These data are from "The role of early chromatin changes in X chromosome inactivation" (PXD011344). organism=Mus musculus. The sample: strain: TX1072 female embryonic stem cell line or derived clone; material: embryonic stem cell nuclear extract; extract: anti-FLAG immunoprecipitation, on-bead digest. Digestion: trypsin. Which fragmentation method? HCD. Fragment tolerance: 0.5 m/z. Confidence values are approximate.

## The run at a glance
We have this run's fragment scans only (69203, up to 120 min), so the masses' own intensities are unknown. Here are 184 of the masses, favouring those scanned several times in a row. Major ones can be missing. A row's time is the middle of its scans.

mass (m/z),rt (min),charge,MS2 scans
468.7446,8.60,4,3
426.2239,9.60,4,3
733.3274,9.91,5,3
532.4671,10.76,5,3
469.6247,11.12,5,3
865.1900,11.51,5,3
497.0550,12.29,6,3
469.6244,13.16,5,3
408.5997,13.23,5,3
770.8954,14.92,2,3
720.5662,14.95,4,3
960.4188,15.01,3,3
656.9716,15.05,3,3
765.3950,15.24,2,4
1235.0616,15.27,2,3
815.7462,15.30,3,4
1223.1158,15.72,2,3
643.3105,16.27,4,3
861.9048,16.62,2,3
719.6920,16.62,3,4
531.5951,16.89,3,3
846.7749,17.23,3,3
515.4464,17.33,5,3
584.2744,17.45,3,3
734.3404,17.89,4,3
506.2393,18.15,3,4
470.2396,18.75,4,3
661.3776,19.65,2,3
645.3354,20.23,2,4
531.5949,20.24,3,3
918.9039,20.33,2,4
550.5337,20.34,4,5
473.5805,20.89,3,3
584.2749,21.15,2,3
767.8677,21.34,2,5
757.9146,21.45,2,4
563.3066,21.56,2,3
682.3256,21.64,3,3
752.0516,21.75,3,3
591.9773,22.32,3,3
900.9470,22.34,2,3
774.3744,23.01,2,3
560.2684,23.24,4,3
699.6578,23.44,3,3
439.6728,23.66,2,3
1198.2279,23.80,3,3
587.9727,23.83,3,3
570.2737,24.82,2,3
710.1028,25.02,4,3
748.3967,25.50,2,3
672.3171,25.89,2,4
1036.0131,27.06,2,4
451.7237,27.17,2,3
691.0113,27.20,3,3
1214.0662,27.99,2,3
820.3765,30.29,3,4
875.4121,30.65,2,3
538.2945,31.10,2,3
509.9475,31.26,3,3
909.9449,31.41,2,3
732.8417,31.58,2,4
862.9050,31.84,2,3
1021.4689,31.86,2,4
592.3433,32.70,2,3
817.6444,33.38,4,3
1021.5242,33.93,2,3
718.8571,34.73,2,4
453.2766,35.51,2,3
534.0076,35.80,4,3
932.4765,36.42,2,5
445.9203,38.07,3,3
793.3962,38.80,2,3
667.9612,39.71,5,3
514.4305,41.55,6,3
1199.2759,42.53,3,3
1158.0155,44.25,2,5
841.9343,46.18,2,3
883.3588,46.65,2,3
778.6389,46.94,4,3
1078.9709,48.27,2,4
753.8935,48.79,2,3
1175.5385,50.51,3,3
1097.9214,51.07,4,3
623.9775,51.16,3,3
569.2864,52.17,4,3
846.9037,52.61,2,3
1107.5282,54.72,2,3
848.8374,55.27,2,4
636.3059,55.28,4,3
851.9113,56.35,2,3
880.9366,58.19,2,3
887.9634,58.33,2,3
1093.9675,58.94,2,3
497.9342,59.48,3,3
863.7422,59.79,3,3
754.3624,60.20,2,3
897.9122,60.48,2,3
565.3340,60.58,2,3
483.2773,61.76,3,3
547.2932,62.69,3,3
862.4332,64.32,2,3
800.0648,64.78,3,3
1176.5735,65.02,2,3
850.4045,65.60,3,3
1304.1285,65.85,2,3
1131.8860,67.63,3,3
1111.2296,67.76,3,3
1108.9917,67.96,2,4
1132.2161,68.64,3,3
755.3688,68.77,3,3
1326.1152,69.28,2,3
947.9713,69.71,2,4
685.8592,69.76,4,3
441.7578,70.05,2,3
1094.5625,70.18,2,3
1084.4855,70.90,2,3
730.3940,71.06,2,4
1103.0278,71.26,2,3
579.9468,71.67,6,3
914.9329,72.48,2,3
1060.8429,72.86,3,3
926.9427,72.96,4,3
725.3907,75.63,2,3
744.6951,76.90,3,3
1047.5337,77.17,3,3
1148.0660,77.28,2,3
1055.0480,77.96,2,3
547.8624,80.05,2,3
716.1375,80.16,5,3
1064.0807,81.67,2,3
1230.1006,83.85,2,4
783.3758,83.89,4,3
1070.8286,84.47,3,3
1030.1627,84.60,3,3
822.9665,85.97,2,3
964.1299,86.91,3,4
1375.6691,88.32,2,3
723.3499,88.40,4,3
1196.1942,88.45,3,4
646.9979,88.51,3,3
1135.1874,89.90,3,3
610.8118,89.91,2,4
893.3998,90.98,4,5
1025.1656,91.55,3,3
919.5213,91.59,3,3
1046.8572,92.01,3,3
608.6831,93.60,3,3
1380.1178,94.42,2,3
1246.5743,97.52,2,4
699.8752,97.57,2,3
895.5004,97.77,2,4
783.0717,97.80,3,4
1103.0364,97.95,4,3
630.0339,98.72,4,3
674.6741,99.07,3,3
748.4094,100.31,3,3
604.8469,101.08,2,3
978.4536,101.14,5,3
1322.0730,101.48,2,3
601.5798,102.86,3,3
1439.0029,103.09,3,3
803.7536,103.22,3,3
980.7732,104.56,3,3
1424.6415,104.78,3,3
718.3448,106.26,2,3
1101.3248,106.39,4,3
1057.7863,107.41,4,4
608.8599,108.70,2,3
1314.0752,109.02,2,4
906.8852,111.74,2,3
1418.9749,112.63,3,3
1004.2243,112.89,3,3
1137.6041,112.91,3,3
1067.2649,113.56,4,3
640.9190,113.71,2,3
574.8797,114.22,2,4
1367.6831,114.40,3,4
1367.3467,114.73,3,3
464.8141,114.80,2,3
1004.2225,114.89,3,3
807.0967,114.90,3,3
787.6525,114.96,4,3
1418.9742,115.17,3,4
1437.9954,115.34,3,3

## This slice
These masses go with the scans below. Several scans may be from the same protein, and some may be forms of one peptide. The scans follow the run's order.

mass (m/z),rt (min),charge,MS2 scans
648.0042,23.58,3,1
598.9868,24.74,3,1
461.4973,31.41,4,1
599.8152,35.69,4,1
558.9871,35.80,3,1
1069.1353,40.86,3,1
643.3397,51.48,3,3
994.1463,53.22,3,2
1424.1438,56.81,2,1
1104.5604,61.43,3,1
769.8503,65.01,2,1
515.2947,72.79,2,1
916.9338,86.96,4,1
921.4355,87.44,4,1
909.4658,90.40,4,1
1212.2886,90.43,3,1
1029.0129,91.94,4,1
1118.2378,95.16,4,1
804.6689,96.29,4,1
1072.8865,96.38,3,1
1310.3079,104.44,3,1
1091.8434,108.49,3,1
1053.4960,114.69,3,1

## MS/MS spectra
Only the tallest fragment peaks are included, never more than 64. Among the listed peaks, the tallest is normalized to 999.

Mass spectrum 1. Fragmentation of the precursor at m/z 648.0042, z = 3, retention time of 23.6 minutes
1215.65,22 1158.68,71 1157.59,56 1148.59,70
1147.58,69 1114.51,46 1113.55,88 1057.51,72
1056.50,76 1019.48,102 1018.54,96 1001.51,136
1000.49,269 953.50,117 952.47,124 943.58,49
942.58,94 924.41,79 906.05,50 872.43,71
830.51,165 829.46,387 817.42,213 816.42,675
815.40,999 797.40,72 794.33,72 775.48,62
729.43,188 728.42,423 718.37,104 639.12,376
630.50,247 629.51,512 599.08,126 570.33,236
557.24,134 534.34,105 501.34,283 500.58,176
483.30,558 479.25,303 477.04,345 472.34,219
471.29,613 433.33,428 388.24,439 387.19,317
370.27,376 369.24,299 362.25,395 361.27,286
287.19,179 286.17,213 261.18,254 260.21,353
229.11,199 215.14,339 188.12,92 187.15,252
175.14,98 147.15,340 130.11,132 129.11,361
Top hit: VSREESPSQLTSAVPAQR
Estimated probability: 0.99
Annotation: 471.29 [y4]; 728.42 [y7]; 829.46 [y8]; 1000.49 [b9]; 187.15 [b2]; 570.33 [y5]; 286.17 [y2-NH3 or y5++]; 729.43 [y7 isotope]; 500.58 [b9++]; 830.51 [y8 isotope]; 1001.51 [b9 isotope]; 557.24 [b10++]; 175.14 [y1]; 942.58 [y9]; 1113.55 [b10]; 872.43 [b8]; 1157.59 [y11]; 943.58 [y9 isotope]; 1114.51 [b10 isotope]

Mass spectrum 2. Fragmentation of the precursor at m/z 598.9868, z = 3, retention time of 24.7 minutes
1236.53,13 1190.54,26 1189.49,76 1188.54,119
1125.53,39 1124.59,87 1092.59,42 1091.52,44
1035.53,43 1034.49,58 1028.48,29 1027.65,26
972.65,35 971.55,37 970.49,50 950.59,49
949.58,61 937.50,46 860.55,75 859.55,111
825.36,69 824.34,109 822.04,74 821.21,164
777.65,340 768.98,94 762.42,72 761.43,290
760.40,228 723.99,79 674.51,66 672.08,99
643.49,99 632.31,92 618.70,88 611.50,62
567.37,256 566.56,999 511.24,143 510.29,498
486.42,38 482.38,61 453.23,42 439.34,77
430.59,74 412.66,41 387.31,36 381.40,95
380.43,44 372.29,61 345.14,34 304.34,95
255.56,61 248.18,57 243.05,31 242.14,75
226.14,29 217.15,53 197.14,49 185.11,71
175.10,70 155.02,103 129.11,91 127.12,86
Top hit: GPSPNQQNIVQSLREK
Estimated probability: 0.99
Annotation: 777.65 [y13++]; 760.40 [y6]; 821.21 [y14++]; 859.55 [y7]; 155.02 [b2]; 672.08 [y11++]; 632.31 [y5]; 129.11 [y1-H2O]; 127.12 [a2]; 860.55 [y7 isotope]; 242.14 [b3]; 453.23 [b5]

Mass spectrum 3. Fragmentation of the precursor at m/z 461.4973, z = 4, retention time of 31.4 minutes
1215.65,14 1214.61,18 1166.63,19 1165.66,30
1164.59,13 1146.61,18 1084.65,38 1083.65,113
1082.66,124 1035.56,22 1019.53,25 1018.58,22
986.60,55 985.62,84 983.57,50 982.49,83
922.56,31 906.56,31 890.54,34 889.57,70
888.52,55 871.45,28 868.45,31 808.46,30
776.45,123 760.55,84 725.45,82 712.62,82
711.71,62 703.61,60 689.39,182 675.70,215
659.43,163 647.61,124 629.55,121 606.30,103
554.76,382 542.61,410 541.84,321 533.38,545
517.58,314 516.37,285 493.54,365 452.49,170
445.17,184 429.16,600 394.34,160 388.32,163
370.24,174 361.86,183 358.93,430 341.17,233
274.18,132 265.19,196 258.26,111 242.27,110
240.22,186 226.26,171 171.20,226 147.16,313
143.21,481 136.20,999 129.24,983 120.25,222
Top hit: YEKEKFEEMIKQIK
Estimated probability: 0.99
Annotation: 136.20 [imm. Y]; 129.24 [y1-H2O]; 542.61 [b8++]; 517.58 [y12+++]; 147.16 [y1]; 516.37 [y4]; 120.25 [imm. F]; 265.19 [a2]; 445.17 [y7++]; 361.86 [b8+++]; 370.24 [y3-H2O]; 388.32 [y3]; 647.61 [y10++]; 629.55 [y5]; 242.27 [y2-H2O]; 760.55 [y6]; 889.57 [y7]; 711.71 [y11++]; 890.54 [y7 isotope]; 808.46 [b6-NH3]; 1165.66 [y9]; 871.45 [y7-H2O]; 1018.58 [y8]; 1166.63 [y9 isotope]; 1214.61 [b9]; 1215.65 [b9 isotope]

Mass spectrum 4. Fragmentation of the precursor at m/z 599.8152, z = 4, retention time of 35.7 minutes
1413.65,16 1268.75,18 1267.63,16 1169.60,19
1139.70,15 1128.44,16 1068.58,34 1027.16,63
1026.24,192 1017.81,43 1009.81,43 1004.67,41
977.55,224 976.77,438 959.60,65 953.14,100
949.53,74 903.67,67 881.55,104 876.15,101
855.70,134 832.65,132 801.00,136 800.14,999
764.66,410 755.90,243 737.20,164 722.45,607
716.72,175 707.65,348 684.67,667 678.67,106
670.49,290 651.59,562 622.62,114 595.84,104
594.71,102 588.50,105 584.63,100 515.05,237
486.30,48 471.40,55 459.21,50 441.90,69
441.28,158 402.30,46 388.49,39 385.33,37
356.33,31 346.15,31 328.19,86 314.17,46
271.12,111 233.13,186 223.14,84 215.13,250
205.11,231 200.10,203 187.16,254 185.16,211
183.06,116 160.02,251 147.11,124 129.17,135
Top hit: MTLVSNSHLGLFHQDKEAGAIK
Estimated probability: 0.99
Annotation: 684.67 [y19+++]; 722.45 [y20+++]; 976.77 [y18++]; 707.65 [y13++]; 215.13 [b2-H2O]; 205.11 [a2]; 1026.24 [y19++]; 233.13 [b2]; 441.28 [y5-H2O]; 129.17 [y1-H2O]; 832.65 [y15++]; 147.11 [y1]; 622.62 [y11++ or y17+++]; 678.67 [y12++ or y19-H2O+++]; 588.50 [y6]; 876.15 [y16++]; 584.63 [y16+++]; 328.19 [b3-H2O]; 223.14 [b4++]; 959.60 [y9]; 459.21 [y5]; 314.17 [y3-NH3]; 388.49 [y4]; 346.15 [b3]; 1413.65 [y13]

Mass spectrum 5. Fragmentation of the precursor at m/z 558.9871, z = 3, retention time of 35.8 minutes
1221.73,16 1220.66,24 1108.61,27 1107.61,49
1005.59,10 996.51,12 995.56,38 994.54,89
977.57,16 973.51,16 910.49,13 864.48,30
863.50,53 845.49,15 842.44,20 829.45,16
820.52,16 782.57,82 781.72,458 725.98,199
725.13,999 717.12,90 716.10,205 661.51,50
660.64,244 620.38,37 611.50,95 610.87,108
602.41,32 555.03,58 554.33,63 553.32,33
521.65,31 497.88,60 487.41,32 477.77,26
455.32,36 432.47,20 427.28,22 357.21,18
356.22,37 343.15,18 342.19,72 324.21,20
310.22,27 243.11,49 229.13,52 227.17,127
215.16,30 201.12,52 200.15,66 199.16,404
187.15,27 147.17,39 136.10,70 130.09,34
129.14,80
Top hit: none found

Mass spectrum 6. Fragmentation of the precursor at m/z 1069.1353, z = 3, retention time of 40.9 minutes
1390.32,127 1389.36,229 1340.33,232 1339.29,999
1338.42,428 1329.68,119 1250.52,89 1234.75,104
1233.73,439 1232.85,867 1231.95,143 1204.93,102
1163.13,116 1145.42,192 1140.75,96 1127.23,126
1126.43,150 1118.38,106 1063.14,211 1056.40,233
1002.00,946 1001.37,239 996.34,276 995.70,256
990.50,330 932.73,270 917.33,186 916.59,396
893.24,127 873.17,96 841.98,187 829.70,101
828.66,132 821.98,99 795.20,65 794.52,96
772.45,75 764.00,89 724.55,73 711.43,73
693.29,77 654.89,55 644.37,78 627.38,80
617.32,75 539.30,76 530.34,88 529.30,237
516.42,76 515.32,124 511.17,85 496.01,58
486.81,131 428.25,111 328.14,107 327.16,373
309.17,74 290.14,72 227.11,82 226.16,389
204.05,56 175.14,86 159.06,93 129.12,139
Top hit: SDPQTPDPDCSDSICSHSTPYSLKEPVSGR
Estimated probability: 0.90
Annotation: 1339.29 [y25++]; 1002.00 [y28+++]; 1232.85 [y11]; 1233.73 [y11 isotope]; 529.30 [b5]; 1056.40 [b10]; 1126.43 [b11-NH3]; 486.81 [y9++]; 893.24 [y25+++ or b17++]; 515.32 [y5]; 428.25 [b4]; 530.34 [b5 isotope]; 175.14 [y1]; 511.17 [b5-H2O]; 627.38 [y6-NH3]; 644.37 [y6]; 772.45 [y7]; 617.32 [y11++]

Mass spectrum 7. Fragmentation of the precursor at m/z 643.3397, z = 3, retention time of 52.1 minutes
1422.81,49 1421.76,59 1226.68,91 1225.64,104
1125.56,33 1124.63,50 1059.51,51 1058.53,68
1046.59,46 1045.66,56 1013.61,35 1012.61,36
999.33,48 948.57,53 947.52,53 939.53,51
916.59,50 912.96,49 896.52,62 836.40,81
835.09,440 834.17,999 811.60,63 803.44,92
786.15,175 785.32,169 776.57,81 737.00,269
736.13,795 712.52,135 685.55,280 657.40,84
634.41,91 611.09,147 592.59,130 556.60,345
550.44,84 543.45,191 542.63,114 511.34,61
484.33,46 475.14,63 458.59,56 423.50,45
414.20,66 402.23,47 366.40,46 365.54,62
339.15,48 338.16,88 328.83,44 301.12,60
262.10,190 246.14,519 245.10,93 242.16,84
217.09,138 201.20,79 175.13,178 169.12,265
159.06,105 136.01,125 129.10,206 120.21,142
Top hit: DKGSPATRAQLFPAEPSR
Estimated probability: 0.45
Annotation: 834.17 [b16++]; 685.55 [b13++]; 543.45 [y15+++]; 262.10 [y2]; 175.13 [y1]; 120.21 [imm. F]; 245.10 [y2-NH3 or y4++]; 803.44 [y7]; 657.40 [b7]; 776.57 [b15-H2O++]; 301.12 [b3]; 916.59 [y8]; 402.23 [y7++]; 328.83 [y6++]; 1012.61 [b10]

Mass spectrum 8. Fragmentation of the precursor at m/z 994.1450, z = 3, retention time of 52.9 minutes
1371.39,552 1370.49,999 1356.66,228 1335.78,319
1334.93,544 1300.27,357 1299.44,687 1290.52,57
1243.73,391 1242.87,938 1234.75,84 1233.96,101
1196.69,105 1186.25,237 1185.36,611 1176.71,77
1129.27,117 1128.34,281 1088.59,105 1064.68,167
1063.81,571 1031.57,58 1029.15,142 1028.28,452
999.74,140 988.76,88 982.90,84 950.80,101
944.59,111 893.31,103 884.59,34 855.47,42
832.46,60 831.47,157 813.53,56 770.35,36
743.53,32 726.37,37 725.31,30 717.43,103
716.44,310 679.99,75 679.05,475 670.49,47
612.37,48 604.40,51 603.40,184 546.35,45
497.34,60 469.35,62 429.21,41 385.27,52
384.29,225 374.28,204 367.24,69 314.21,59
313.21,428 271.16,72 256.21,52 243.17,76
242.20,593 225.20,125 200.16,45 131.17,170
Top hit: LQAALDNEAGGRPAMEPGNGSLDLGGDAAGR
Estimated probability: 0.99
Annotation: 1370.49 [y29++]; 1242.87 [y26++]; 1299.44 [y27++]; 1185.36 [y25++]; 242.20 [b2]; 1063.81 [y23++]; 1334.93 [y28++]; 679.05 [y15++]; 1028.28 [y22++]; 313.21 [b3]; 716.44 [y8]; 1128.34 [y24++]; 1356.66 [y15]; 384.29 [b4]; 374.28 [y4]; 603.40 [y7]; 831.47 [y9]; 999.74 [y21++]; 225.20 [b2-NH3]; 944.59 [y10]; 1088.59 [y12]; 1196.69 [b12]; 893.31 [y19++]; 717.43 [y8 isotope]; 950.80 [y30-H2O+++ or y30-NH3+++]; 367.24 [b4-NH3]; 469.35 [a5]; 832.46 [y9 isotope]; 497.34 [b5]; 1031.57 [y11]; 385.27 [b4 isotope]; 604.40 [y7 isotope]; 612.37 [b6]; 546.35 [y6]; 855.47 [b8]; 726.37 [b7]; 743.53 [y16++]

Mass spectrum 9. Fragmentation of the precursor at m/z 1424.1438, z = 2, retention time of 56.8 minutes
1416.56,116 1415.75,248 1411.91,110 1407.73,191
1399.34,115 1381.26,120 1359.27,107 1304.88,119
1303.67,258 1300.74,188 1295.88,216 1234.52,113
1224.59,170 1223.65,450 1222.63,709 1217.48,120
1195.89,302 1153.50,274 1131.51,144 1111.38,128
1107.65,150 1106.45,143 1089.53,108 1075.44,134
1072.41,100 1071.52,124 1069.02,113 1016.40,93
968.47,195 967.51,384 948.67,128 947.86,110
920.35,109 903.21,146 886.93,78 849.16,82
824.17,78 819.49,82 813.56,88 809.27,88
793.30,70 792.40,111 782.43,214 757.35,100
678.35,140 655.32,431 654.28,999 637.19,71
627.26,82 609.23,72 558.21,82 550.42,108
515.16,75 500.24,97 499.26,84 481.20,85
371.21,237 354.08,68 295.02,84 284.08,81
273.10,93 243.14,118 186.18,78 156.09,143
Top hit: NQSQGYNQWQQGQFWGQKPWSQH
Estimated probability: 0.99
Annotation: 654.28 [y5]; 655.32 [y5 isotope]; 967.51 [y8]; 1195.89 [y19++]; 1153.50 [y9]; 371.21 [y3]; 782.43 [y6]; 968.47 [y8 isotope]; 1300.74 [y10]; 1106.45 [b9]; 156.09 [y1]; 678.35 [b6]; 1217.48 [b10-NH3]; 243.14 [b2]; 1234.52 [b10]; 792.40 [b7]; 920.35 [b8]; 1089.53 [b9-NH3]; 284.08 [y2]; 515.16 [b5]; 637.19 [y5-NH3]; 793.30 [b7 isotope]; 354.08 [y3-NH3]

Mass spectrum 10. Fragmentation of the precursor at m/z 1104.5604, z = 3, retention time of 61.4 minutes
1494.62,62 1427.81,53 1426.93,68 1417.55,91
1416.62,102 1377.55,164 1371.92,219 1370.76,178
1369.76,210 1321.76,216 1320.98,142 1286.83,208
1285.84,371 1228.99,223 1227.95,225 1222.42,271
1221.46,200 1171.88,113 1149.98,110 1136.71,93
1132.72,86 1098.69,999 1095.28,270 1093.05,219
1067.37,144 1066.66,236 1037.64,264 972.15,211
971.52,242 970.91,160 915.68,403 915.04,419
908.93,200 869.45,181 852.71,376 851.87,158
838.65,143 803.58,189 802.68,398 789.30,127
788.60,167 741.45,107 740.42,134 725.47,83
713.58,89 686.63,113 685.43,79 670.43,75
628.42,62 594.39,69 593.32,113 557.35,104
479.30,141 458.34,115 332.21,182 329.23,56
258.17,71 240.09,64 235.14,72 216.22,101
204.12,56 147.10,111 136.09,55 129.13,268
Top hit: ISKEVLADRPLFPHVLCHNCAVEFNFGQK
Estimated probability: 0.99
Annotation: 1098.69 [precursor-H2O+++]; 802.68 [b14++]; 1285.84 [y22++]; 1222.42 [b22++]; 129.13 [y1-H2O]; 1093.05 [y19-H2O++]; 1321.76 [y23++]; 972.15 [y17++]; 1369.76 [b12]; 908.93 [b16++]; 332.21 [y3]; 869.45 [y7]; 1370.76 [b12 isotope]; 851.87 [b15++ or y22-H2O+++]; 479.30 [y4]; 740.42 [y6]; 458.34 [b4]; 593.32 [y5]; 147.10 [y1]; 557.35 [b5]; 685.43 [b12++]; 670.43 [b6]; 258.17 [y2-NH3]; 240.09 [y4++]; 329.23 [b3]

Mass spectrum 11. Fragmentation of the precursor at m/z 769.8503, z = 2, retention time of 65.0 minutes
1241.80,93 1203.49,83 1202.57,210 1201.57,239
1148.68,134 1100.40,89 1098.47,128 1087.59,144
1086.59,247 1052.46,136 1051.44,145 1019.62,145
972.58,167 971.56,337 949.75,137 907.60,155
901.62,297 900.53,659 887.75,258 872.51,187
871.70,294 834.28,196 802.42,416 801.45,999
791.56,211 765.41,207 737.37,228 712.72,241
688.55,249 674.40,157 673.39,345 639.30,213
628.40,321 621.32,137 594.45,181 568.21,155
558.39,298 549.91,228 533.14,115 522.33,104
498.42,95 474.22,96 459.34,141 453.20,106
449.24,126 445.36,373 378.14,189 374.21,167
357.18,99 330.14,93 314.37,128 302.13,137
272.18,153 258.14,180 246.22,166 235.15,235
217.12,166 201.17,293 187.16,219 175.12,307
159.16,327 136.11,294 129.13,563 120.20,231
Top hit: SCFDDAVQDIAQAR
Estimated probability: 0.95
Annotation: 801.45 [y7]; 900.53 [y8]; 802.42 [y7 isotope]; 445.36 [y4]; 673.39 [y6]; 971.56 [y9]; 175.12 [y1]; 558.39 [y5]; 901.62 [y8 isotope]; 1086.59 [y10]; 1201.57 [y11]; 120.20 [imm. F]; 639.30 [b6]; 1202.57 [y11 isotope]; 972.58 [y9 isotope]; 374.21 [y3]; 246.22 [y2]; 674.40 [y6 isotope]; 568.21 [b5]; 1087.59 [y10 isotope]; 621.32 [b6-H2O]; 453.20 [b4]; 357.18 [y3-NH3]

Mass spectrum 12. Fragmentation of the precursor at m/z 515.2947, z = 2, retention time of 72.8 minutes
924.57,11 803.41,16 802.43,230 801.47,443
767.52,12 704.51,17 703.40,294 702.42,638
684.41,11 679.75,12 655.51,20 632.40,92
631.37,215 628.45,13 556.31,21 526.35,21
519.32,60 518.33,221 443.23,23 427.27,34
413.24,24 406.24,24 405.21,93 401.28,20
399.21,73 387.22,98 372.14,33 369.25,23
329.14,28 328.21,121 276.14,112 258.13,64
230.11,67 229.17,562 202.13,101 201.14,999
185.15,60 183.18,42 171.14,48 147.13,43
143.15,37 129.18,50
Top hit: DLVAILEEK
Estimated probability: 0.99
Annotation: 201.14 [a2]; 702.42 [y6]; 229.17 [b2]; 801.47 [y7]; 703.40 [y6 isotope]; 802.43 [y7 isotope]; 518.33 [y4]; 631.37 [y5]; 328.21 [b3]; 276.14 [y2]; 387.22 [y3-H2O]; 405.21 [y3]; 632.40 [y5 isotope]; 399.21 [b4]; 258.13 [y2-H2O]; 519.32 [y4 isotope]; 129.18 [y1-H2O]; 147.13 [y1]; 406.24 [y3 isotope]; 401.28 [y7++]; 684.41 [y6-H2O]

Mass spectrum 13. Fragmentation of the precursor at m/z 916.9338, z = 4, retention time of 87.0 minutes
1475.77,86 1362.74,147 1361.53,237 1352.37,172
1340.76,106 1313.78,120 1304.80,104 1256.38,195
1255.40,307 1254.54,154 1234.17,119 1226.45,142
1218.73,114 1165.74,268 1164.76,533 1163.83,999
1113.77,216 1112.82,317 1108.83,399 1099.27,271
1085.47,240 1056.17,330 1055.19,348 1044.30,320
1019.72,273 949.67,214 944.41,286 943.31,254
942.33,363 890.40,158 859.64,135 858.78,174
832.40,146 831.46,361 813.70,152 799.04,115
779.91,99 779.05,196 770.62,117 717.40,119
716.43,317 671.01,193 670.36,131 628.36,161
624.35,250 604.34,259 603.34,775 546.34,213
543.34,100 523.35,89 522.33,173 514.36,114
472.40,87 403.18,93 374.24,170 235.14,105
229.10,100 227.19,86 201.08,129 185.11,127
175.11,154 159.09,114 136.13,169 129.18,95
Top hit: ADLMDRLQAALDNEAGGRPAMEPGN[-17.0265]GSLDLGGDAAGR
Estimated probability: 0.35
Annotation: 1163.83 [b22++]; 603.34 [y7]; 831.46 [y9]; 1055.19 [y23++]; 716.43 [y8]; 944.41 [y10]; 1019.72 [y22++]; 1099.27 [b21++]; 604.34 [y7 isotope]; 1085.47 [b10]; 1361.53 [b27++ or y29++]; 949.67 [b18++]; 546.34 [y6]; 1352.37 [b27-H2O++]; 374.24 [y4]; 175.11 [y1]; 832.40 [y9 isotope]; 670.36 [y15++]; 1313.78 [b12]; 1234.17 [y26++]; 717.40 [y8 isotope]; 159.09 [a2]; 543.34 [b10++]; 472.40 [b8++]

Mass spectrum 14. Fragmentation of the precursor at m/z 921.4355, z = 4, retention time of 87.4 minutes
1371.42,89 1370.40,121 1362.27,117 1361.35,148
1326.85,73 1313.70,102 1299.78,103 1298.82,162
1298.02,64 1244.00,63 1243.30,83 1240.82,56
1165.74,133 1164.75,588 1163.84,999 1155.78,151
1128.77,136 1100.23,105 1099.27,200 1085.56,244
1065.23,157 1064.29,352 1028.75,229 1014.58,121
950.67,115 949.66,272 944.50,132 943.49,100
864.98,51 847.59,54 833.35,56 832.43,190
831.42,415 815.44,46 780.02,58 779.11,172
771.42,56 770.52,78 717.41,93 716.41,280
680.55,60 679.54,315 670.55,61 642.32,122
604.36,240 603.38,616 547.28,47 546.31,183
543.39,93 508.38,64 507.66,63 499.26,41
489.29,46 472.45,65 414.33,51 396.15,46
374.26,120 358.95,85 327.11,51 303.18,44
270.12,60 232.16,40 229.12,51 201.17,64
Against scan 8, the neutral mass is about 702.30 Da heavier. The peaks in common include scan 8's y7, y8, y9, y10, y15++, y22++, y23++ and y26++.
Top hit: ADLMDRLQAALDNEAGGRPAMEPGN[+0.9840]GSLDLGGDAAGR
Estimated probability: 0.90
Annotation: 1163.84 [b22++]; 603.38 [y7]; 831.42 [y9]; 1064.29 [y23++]; 679.54 [y15++]; 716.41 [y8]; 949.66 [b18++]; 1085.56 [b10]; 604.36 [y7 isotope]; 1028.75 [y22++]; 1099.27 [b21++]; 832.43 [y9 isotope]; 546.31 [y6 or b5]; 779.11 [b14++]; 1361.35 [b27-H2O++]; 1128.77 [y24++ or y34+++]; 944.50 [y10]; 1370.40 [b27++]; 1014.58 [b9]; 374.26 [y4]; 1313.70 [b12]; 943.49 [b8]; 717.41 [y8 isotope]; 543.39 [b10++]; 358.95 [y8++]; 1243.30 [y26++]; 1298.02 [b25++]; 1240.82 [b24++]; 489.29 [y5]; 815.44 [b7]; 303.18 [y3]; 232.16 [y2]

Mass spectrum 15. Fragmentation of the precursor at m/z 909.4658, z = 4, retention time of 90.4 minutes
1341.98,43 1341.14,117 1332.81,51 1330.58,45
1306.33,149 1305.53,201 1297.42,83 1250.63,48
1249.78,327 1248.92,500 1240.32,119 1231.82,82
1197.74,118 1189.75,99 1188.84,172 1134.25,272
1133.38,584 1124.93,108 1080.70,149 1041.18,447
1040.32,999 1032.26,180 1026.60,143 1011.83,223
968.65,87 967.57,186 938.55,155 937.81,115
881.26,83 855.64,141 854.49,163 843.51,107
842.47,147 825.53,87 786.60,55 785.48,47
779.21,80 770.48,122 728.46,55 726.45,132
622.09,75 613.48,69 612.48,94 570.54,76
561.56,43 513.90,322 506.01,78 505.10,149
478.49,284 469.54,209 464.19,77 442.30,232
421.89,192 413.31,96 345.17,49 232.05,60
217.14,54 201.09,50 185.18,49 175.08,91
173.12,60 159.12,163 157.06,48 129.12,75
Top hit: QIKETGANLAICQWGFDDEANHLLLQNGLPAVR
Estimated probability: 0.99
Annotation: 1040.32 [y19++]; 1133.38 [y20++]; 1248.92 [y22++]; 513.90 [b10++]; 478.49 [b9++]; 442.30 [y4]; 1011.83 [y18++]; 1305.53 [y23++]; 421.89 [b8++]; 967.57 [y9]; 854.49 [y8]; 159.12 [imm. W]; 1080.70 [y10]; 842.47 [b8]; 1026.60 [b10]; 726.45 [y7]; 1341.14 [y24++]; 612.48 [y6]; 175.08 [y1]; 968.65 [y9 isotope]; 825.53 [b8-NH3]; 881.26 [b16++]; 779.21 [b14++]; 570.54 [b11++]; 622.09 [b12++]; 173.12 [y3++]; 728.46 [b7]; 345.17 [y3]; 157.06 [y1-H2O]

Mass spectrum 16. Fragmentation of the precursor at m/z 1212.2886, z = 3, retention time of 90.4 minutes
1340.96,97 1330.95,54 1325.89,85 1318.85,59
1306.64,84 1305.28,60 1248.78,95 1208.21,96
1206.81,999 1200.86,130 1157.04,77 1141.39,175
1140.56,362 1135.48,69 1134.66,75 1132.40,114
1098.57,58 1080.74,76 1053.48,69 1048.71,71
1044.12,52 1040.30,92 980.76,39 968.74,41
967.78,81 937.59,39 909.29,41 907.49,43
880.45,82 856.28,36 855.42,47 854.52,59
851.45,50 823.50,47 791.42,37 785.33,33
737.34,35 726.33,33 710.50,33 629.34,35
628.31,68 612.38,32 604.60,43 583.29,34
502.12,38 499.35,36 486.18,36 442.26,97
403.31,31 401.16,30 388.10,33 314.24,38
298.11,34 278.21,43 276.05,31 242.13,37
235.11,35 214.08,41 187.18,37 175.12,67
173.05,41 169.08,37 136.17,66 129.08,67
The same neutral mass as scan 15, at another charge and at about the same time. The peaks in common include scan 15's y7, y8, y9, y10, y19++, y22++, y23++ and y24++.
Top hit: QIKETGANLAICQWGFDDEANHLLLQNGLPAVR
Estimated probability: 0.99
Annotation: 442.26 [y4]; 1340.96 [y24++]; 1248.78 [y22++]; 1040.30 [y19++]; 1325.89 [b24-H2O++]; 880.45 [y16++]; 967.78 [y9]; 1080.74 [y10]; 175.12 [y1]; 1305.28 [y23++]; 854.52 [y8]; 1330.95 [y12]; 968.74 [y9 isotope]; 937.59 [b9-H2O]; 242.13 [b2]; 499.35 [b4]; 583.29 [b5-NH3]; 710.50 [b7-H2O]; 726.33 [y7]; 612.38 [y6]

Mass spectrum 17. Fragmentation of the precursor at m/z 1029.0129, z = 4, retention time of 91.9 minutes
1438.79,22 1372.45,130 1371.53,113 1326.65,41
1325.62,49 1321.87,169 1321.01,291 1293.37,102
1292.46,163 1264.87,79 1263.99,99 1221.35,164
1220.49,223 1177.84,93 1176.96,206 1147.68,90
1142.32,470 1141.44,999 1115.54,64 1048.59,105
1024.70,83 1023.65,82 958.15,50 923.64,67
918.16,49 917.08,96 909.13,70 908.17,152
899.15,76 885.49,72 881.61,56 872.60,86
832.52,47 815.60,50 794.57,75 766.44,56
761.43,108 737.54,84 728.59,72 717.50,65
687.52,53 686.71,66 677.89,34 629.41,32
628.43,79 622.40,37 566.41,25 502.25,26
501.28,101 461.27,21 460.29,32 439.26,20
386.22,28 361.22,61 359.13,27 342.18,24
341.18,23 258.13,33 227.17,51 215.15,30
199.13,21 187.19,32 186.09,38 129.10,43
Top hit: GKAEDPEGTTEQETGGSSAPEPLEVIKEVVSEDGTVVTIK
Estimated probability: 0.99
Annotation: 1141.44 [y21++]; 1321.01 [y26++]; 1220.49 [y23++]; 1176.96 [y22++]; 1292.46 [y25++]; 1372.45 [b13]; 1371.53 [y27++]; 761.43 [y21+++]; 1048.59 [y10]; 501.28 [b5]; 1263.99 [y24++]; 917.08 [b19++]; 1147.68 [y11]; 872.60 [b18-H2O++]; 737.54 [b14++]; 1024.70 [precursor-H2O++++]; 794.57 [b16++]; 885.49 [b9]; 717.50 [y7]; 1115.54 [b11]; 361.22 [y3]; 881.61 [b18++]; 832.52 [y8]; 186.09 [b2]; 622.40 [b12++]; 460.29 [y4]; 386.22 [b4]; 502.25 [b5 isotope]

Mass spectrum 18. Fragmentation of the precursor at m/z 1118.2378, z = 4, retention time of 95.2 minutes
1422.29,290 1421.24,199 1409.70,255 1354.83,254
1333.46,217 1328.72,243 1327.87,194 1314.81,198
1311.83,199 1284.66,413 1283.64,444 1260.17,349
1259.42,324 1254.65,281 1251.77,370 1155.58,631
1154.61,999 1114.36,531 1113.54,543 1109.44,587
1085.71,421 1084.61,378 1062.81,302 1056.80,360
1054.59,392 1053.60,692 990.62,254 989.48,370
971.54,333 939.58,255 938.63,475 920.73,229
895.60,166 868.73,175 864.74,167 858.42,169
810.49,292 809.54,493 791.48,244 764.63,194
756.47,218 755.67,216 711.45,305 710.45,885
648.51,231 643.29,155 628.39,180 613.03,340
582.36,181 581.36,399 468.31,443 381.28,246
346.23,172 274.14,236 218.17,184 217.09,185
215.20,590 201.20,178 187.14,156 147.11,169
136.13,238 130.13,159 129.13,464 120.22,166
Top hit: GIKTCNCETEDYGEKFDENDVITCFANFETDEVELSYAK
Estimated probability: 0.90
Annotation: 1154.61 [y10]; 710.45 [y6]; 1053.60 [y9]; 1155.58 [y10 isotope]; 809.54 [y7]; 938.63 [y8]; 129.13 [y1-H2O]; 1283.64 [y11]; 468.31 [y4]; 1284.66 [y11 isotope]; 581.36 [y5]; 1054.59 [y9 isotope]; 711.45 [y6 isotope]; 810.49 [y7 isotope]; 1254.65 [b33+++]; 939.58 [y8 isotope]; 1354.83 [b24++]; 381.28 [y3]; 791.48 [y7-H2O]; 136.13 [imm. Y]; 218.17 [y2]; 582.36 [y5 isotope]; 147.11 [y1]; 120.22 [imm. F]

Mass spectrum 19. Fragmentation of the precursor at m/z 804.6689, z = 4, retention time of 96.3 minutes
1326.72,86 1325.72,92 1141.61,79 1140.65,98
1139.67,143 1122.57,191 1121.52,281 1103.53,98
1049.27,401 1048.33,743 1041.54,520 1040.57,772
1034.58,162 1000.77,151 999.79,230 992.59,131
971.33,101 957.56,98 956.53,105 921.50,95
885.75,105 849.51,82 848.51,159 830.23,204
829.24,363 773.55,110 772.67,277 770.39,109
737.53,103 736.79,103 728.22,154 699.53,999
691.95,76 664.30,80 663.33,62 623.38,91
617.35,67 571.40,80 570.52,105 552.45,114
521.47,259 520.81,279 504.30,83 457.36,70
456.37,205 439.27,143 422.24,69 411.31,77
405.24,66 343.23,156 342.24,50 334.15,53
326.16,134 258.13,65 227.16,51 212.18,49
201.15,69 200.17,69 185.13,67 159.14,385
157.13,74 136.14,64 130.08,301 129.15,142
Top hit: ISGIKDFSWSPGGNIIAFWVPEDKDIPAR
Estimated probability: 0.99
Annotation: 699.53 [y6]; 1040.57 [y9]; 1048.33 [y19++]; 1041.54 [y9 isotope]; 159.14 [imm. W]; 829.24 [y14++]; 1121.52 [b10]; 520.81 [y9++]; 772.67 [y13++]; 999.79 [y18++]; 456.37 [y4]; 1122.57 [b10 isotope]; 1034.58 [b9]; 848.51 [b8]; 343.23 [y3]; 1139.67 [y10]; 439.27 [y4-NH3]; 326.16 [y3-NH3]; 885.75 [y15++]; 570.52 [y10++]; 971.33 [y17++]; 1140.65 [y10 isotope]; 1103.53 [b10-H2O]; 1325.72 [y11]; 1326.72 [y11 isotope]; 849.51 [b8 isotope]; 571.40 [y5]; 157.13 [y1-H2O]; 457.36 [y4 isotope]; 201.15 [b2]; 258.13 [b3]; 663.33 [y11++]

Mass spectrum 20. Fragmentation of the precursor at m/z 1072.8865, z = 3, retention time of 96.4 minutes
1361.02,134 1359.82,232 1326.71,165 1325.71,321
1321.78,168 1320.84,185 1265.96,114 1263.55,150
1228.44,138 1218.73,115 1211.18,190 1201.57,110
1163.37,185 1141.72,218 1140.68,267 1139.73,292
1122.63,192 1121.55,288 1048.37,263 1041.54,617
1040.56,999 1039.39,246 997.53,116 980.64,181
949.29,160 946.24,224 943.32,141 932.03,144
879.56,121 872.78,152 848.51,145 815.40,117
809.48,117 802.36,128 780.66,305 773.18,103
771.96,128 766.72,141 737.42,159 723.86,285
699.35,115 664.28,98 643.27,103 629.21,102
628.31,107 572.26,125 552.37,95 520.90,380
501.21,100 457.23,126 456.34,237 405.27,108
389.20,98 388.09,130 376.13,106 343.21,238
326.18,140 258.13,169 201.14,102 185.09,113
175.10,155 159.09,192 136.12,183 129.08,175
Compared with scan 19, the neutral mass is about 0.99 Da heavier. Shared peaks include scan 19's b10, y3, y4, y6, y9, y9++, y10 and y11.
Top hit: ISGIKDFSWSPGGN[+0.9840]IIAFWVPEDKDIPAR
Estimated probability: 0.70
Annotation: 1040.56 [y9]; 1041.54 [y9 isotope]; 520.90 [y9++]; 1325.71 [y11]; 780.66 [b15++]; 1139.73 [y10]; 1121.55 [b10]; 1140.68 [y10 isotope]; 343.21 [y3]; 456.34 [y4]; 1359.82 [y24++]; 159.09 [imm. W]; 258.13 [b3]; 1326.71 [y11 isotope]; 175.10 [y1]; 848.51 [b8]; 943.32 [y16++ or y8]; 326.18 [y3-NH3]; 771.96 [b15-H2O++]; 1218.73 [b11]; 699.35 [y6]; 1201.57 [b11-NH3]; 201.14 [b2]

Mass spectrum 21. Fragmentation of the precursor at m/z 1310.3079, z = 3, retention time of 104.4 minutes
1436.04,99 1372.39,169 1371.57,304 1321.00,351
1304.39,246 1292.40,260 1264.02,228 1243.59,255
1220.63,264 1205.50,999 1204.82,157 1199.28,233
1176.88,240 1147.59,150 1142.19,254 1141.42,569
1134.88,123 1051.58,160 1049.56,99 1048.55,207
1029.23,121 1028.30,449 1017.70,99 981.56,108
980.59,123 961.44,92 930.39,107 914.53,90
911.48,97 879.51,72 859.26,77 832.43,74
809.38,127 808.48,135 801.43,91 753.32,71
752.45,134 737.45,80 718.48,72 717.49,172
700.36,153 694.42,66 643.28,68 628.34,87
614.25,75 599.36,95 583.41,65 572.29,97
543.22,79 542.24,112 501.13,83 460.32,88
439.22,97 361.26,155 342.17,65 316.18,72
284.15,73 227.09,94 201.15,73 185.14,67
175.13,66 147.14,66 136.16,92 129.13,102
Top hit: AEDPEGTTEQETGGSSAPEPLEVIKEVVSEDGTVVTIK isolated at M+1
Estimated probability: 0.85
Annotation: 1141.42 [y21++]; 1028.30 [y19++]; 1321.00 [y26++]; 1371.57 [y27++]; 1220.63 [y23++]; 1292.40 [y25++]; 1243.59 [y36+++]; 1176.88 [y22++]; 1264.02 [y24++]; 1048.55 [y10]; 717.49 [y7]; 361.26 [y3]; 700.36 [b7]; 1147.59 [y11]; 752.45 [y14++]; 542.24 [b5]; 930.39 [b9]; 129.13 [y1-H2O]; 1049.56 [y10 isotope]; 1436.04 [y28++]; 599.36 [b6]; 961.44 [y9]; 801.43 [b8]; 460.32 [y4]; 832.43 [y8]; 201.15 [b2]; 718.48 [y7 isotope]; 316.18 [b3]; 147.14 [y1]

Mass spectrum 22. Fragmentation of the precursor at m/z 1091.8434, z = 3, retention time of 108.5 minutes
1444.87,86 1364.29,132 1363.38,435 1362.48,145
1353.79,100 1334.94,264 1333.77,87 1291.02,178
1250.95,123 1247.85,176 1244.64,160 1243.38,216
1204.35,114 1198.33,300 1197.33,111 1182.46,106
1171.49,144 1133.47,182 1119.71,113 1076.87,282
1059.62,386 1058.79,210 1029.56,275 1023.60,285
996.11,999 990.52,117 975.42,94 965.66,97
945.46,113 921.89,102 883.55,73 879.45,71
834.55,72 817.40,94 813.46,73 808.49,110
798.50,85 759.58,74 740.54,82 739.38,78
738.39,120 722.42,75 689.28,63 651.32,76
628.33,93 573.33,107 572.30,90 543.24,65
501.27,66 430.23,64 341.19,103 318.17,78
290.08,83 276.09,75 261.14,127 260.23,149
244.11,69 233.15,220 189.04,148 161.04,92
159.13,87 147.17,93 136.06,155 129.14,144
Top hit: GMTPYGSSVELTIDDIDHVYDNISFEDLK
Estimated probability: 0.99
Annotation: 1076.87 [y18++]; 1243.38 [y10]; 1133.47 [y19++]; 1291.02 [y22++]; 136.06 [imm. Y]; 260.23 [y2]; 189.04 [b2]; 1362.48 [y24++]; 129.14 [y1-H2O]; 738.39 [y6]; 1353.79 [y24-H2O++]; 965.66 [y8]; 147.17 [y1]; 161.04 [a2]; 290.08 [b3]; 740.54 [y12++]; 651.32 [y5]; 834.55 [y7-NH3]

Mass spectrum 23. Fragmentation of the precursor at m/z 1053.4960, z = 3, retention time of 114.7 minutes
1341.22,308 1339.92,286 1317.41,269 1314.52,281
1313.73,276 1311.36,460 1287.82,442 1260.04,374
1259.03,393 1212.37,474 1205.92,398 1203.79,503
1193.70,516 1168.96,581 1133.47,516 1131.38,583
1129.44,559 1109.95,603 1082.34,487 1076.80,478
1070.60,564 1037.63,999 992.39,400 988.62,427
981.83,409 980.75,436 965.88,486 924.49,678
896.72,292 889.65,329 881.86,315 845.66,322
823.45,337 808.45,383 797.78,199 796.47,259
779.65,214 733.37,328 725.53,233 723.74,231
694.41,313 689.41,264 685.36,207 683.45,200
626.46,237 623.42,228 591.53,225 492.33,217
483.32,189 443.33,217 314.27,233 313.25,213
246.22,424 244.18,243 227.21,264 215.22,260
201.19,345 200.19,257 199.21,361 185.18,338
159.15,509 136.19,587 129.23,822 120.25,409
Top hit: none found

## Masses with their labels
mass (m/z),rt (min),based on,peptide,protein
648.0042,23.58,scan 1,VSREESPSQLTSAVPAQR,Plekhg1
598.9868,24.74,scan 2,GPSPNQQNIVQSLREK,Plekhg1
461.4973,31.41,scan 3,YEKEKFEEMIKQIK,Cct5
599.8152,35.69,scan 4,MTLVSNSHLGLFHQDKEAGAIK,Plekhg1
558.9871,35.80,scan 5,unassigned,-
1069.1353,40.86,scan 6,SDPQTPDPDCSDSICSHSTPYSLKEPVSGR,Plekhg1
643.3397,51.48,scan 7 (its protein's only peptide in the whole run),DKGSPATRAQLFPAEPSR (only a guess),"Tbx3, if the peptide is right (rests on one peptide)"
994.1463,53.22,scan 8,LQAALDNEAGGRPAMEPGNGSLDLGGDAAGR,Hnrnpu
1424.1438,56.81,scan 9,NQSQGYNQWQQGQFWGQKPWSQH,Hnrnpu
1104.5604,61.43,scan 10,ISKEVLADRPLFPHVLCHNCAVEFNFGQK,Hnrnpu
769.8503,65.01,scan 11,SCFDDAVQDIAQAR,Klhdc4
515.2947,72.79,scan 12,DLVAILEEK,Plekhg1
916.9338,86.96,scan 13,ADLMDRLQAALDNEAGGRPAMEPGN[-17.0265]GSLDLGGDAAGR (only a guess),"Hnrnpu, if the peptide is right"
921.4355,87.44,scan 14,ADLMDRLQAALDNEAGGRPAMEPGN[+0.9840]GSLDLGGDAAGR,Hnrnpu
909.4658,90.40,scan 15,QIKETGANLAICQWGFDDEANHLLLQNGLPAVR,Cct5
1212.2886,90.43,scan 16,QIKETGANLAICQWGFDDEANHLLLQNGLPAVR,Cct5
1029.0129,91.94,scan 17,GKAEDPEGTTEQETGGSSAPEPLEVIKEVVSEDGTVVTIK,Klhdc4
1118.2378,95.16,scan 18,GIKTCNCETEDYGEKFDENDVITCFANFETDEVELSYAK,Hnrnpu
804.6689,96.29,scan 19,ISGIKDFSWSPGGNIIAFWVPEDKDIPAR,Eif3b
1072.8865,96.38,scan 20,ISGIKDFSWSPGGN[+0.9840]IIAFWVPEDKDIPAR (uncertain),"Eif3b, if the peptide is right"
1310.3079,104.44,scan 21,AEDPEGTTEQETGGSSAPEPLEVIKEVVSEDGTVVTIK isolated at M+1,Klhdc4
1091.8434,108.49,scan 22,GMTPYGSSVELTIDDIDHVYDNISFEDLK,Plekhg1
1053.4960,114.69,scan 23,unassigned,-

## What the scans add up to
- Scans 1, 2, 4, 6, 12 and 22: 6 peptides of Pleckstrin homology domain containing, family G (with RhoGef domain) member 1 (Plekhg1, A0A5F8MPP0). These scans cover residues 107-128, 563-580, 727-755, 1100-1108, 1388-1417 and 1440-1455 of its 1465 residues.
- Scans 3, 15 and 16: 2 peptides of T-complex protein 1 subunit epsilon (Cct5, P80316). These scans cover residues 280-323 of its 541 residues.
- Scans 8, 9, 10, 14 and 18: 5 peptides of Heterogeneous nuclear ribonucleoprotein U (Hnrnpu, Q8VEK3). These scans cover residues 32-68, 361-399, 410-438 and 772-794 of its 800 residues. Scan 13 may belong here too.
- Scans 11, 17 and 21: 3 peptides of Kelch domain-containing protein 4 (Klhdc4, Q921I2). These scans cover residues 360-399 and 570-583 of its 584 residues.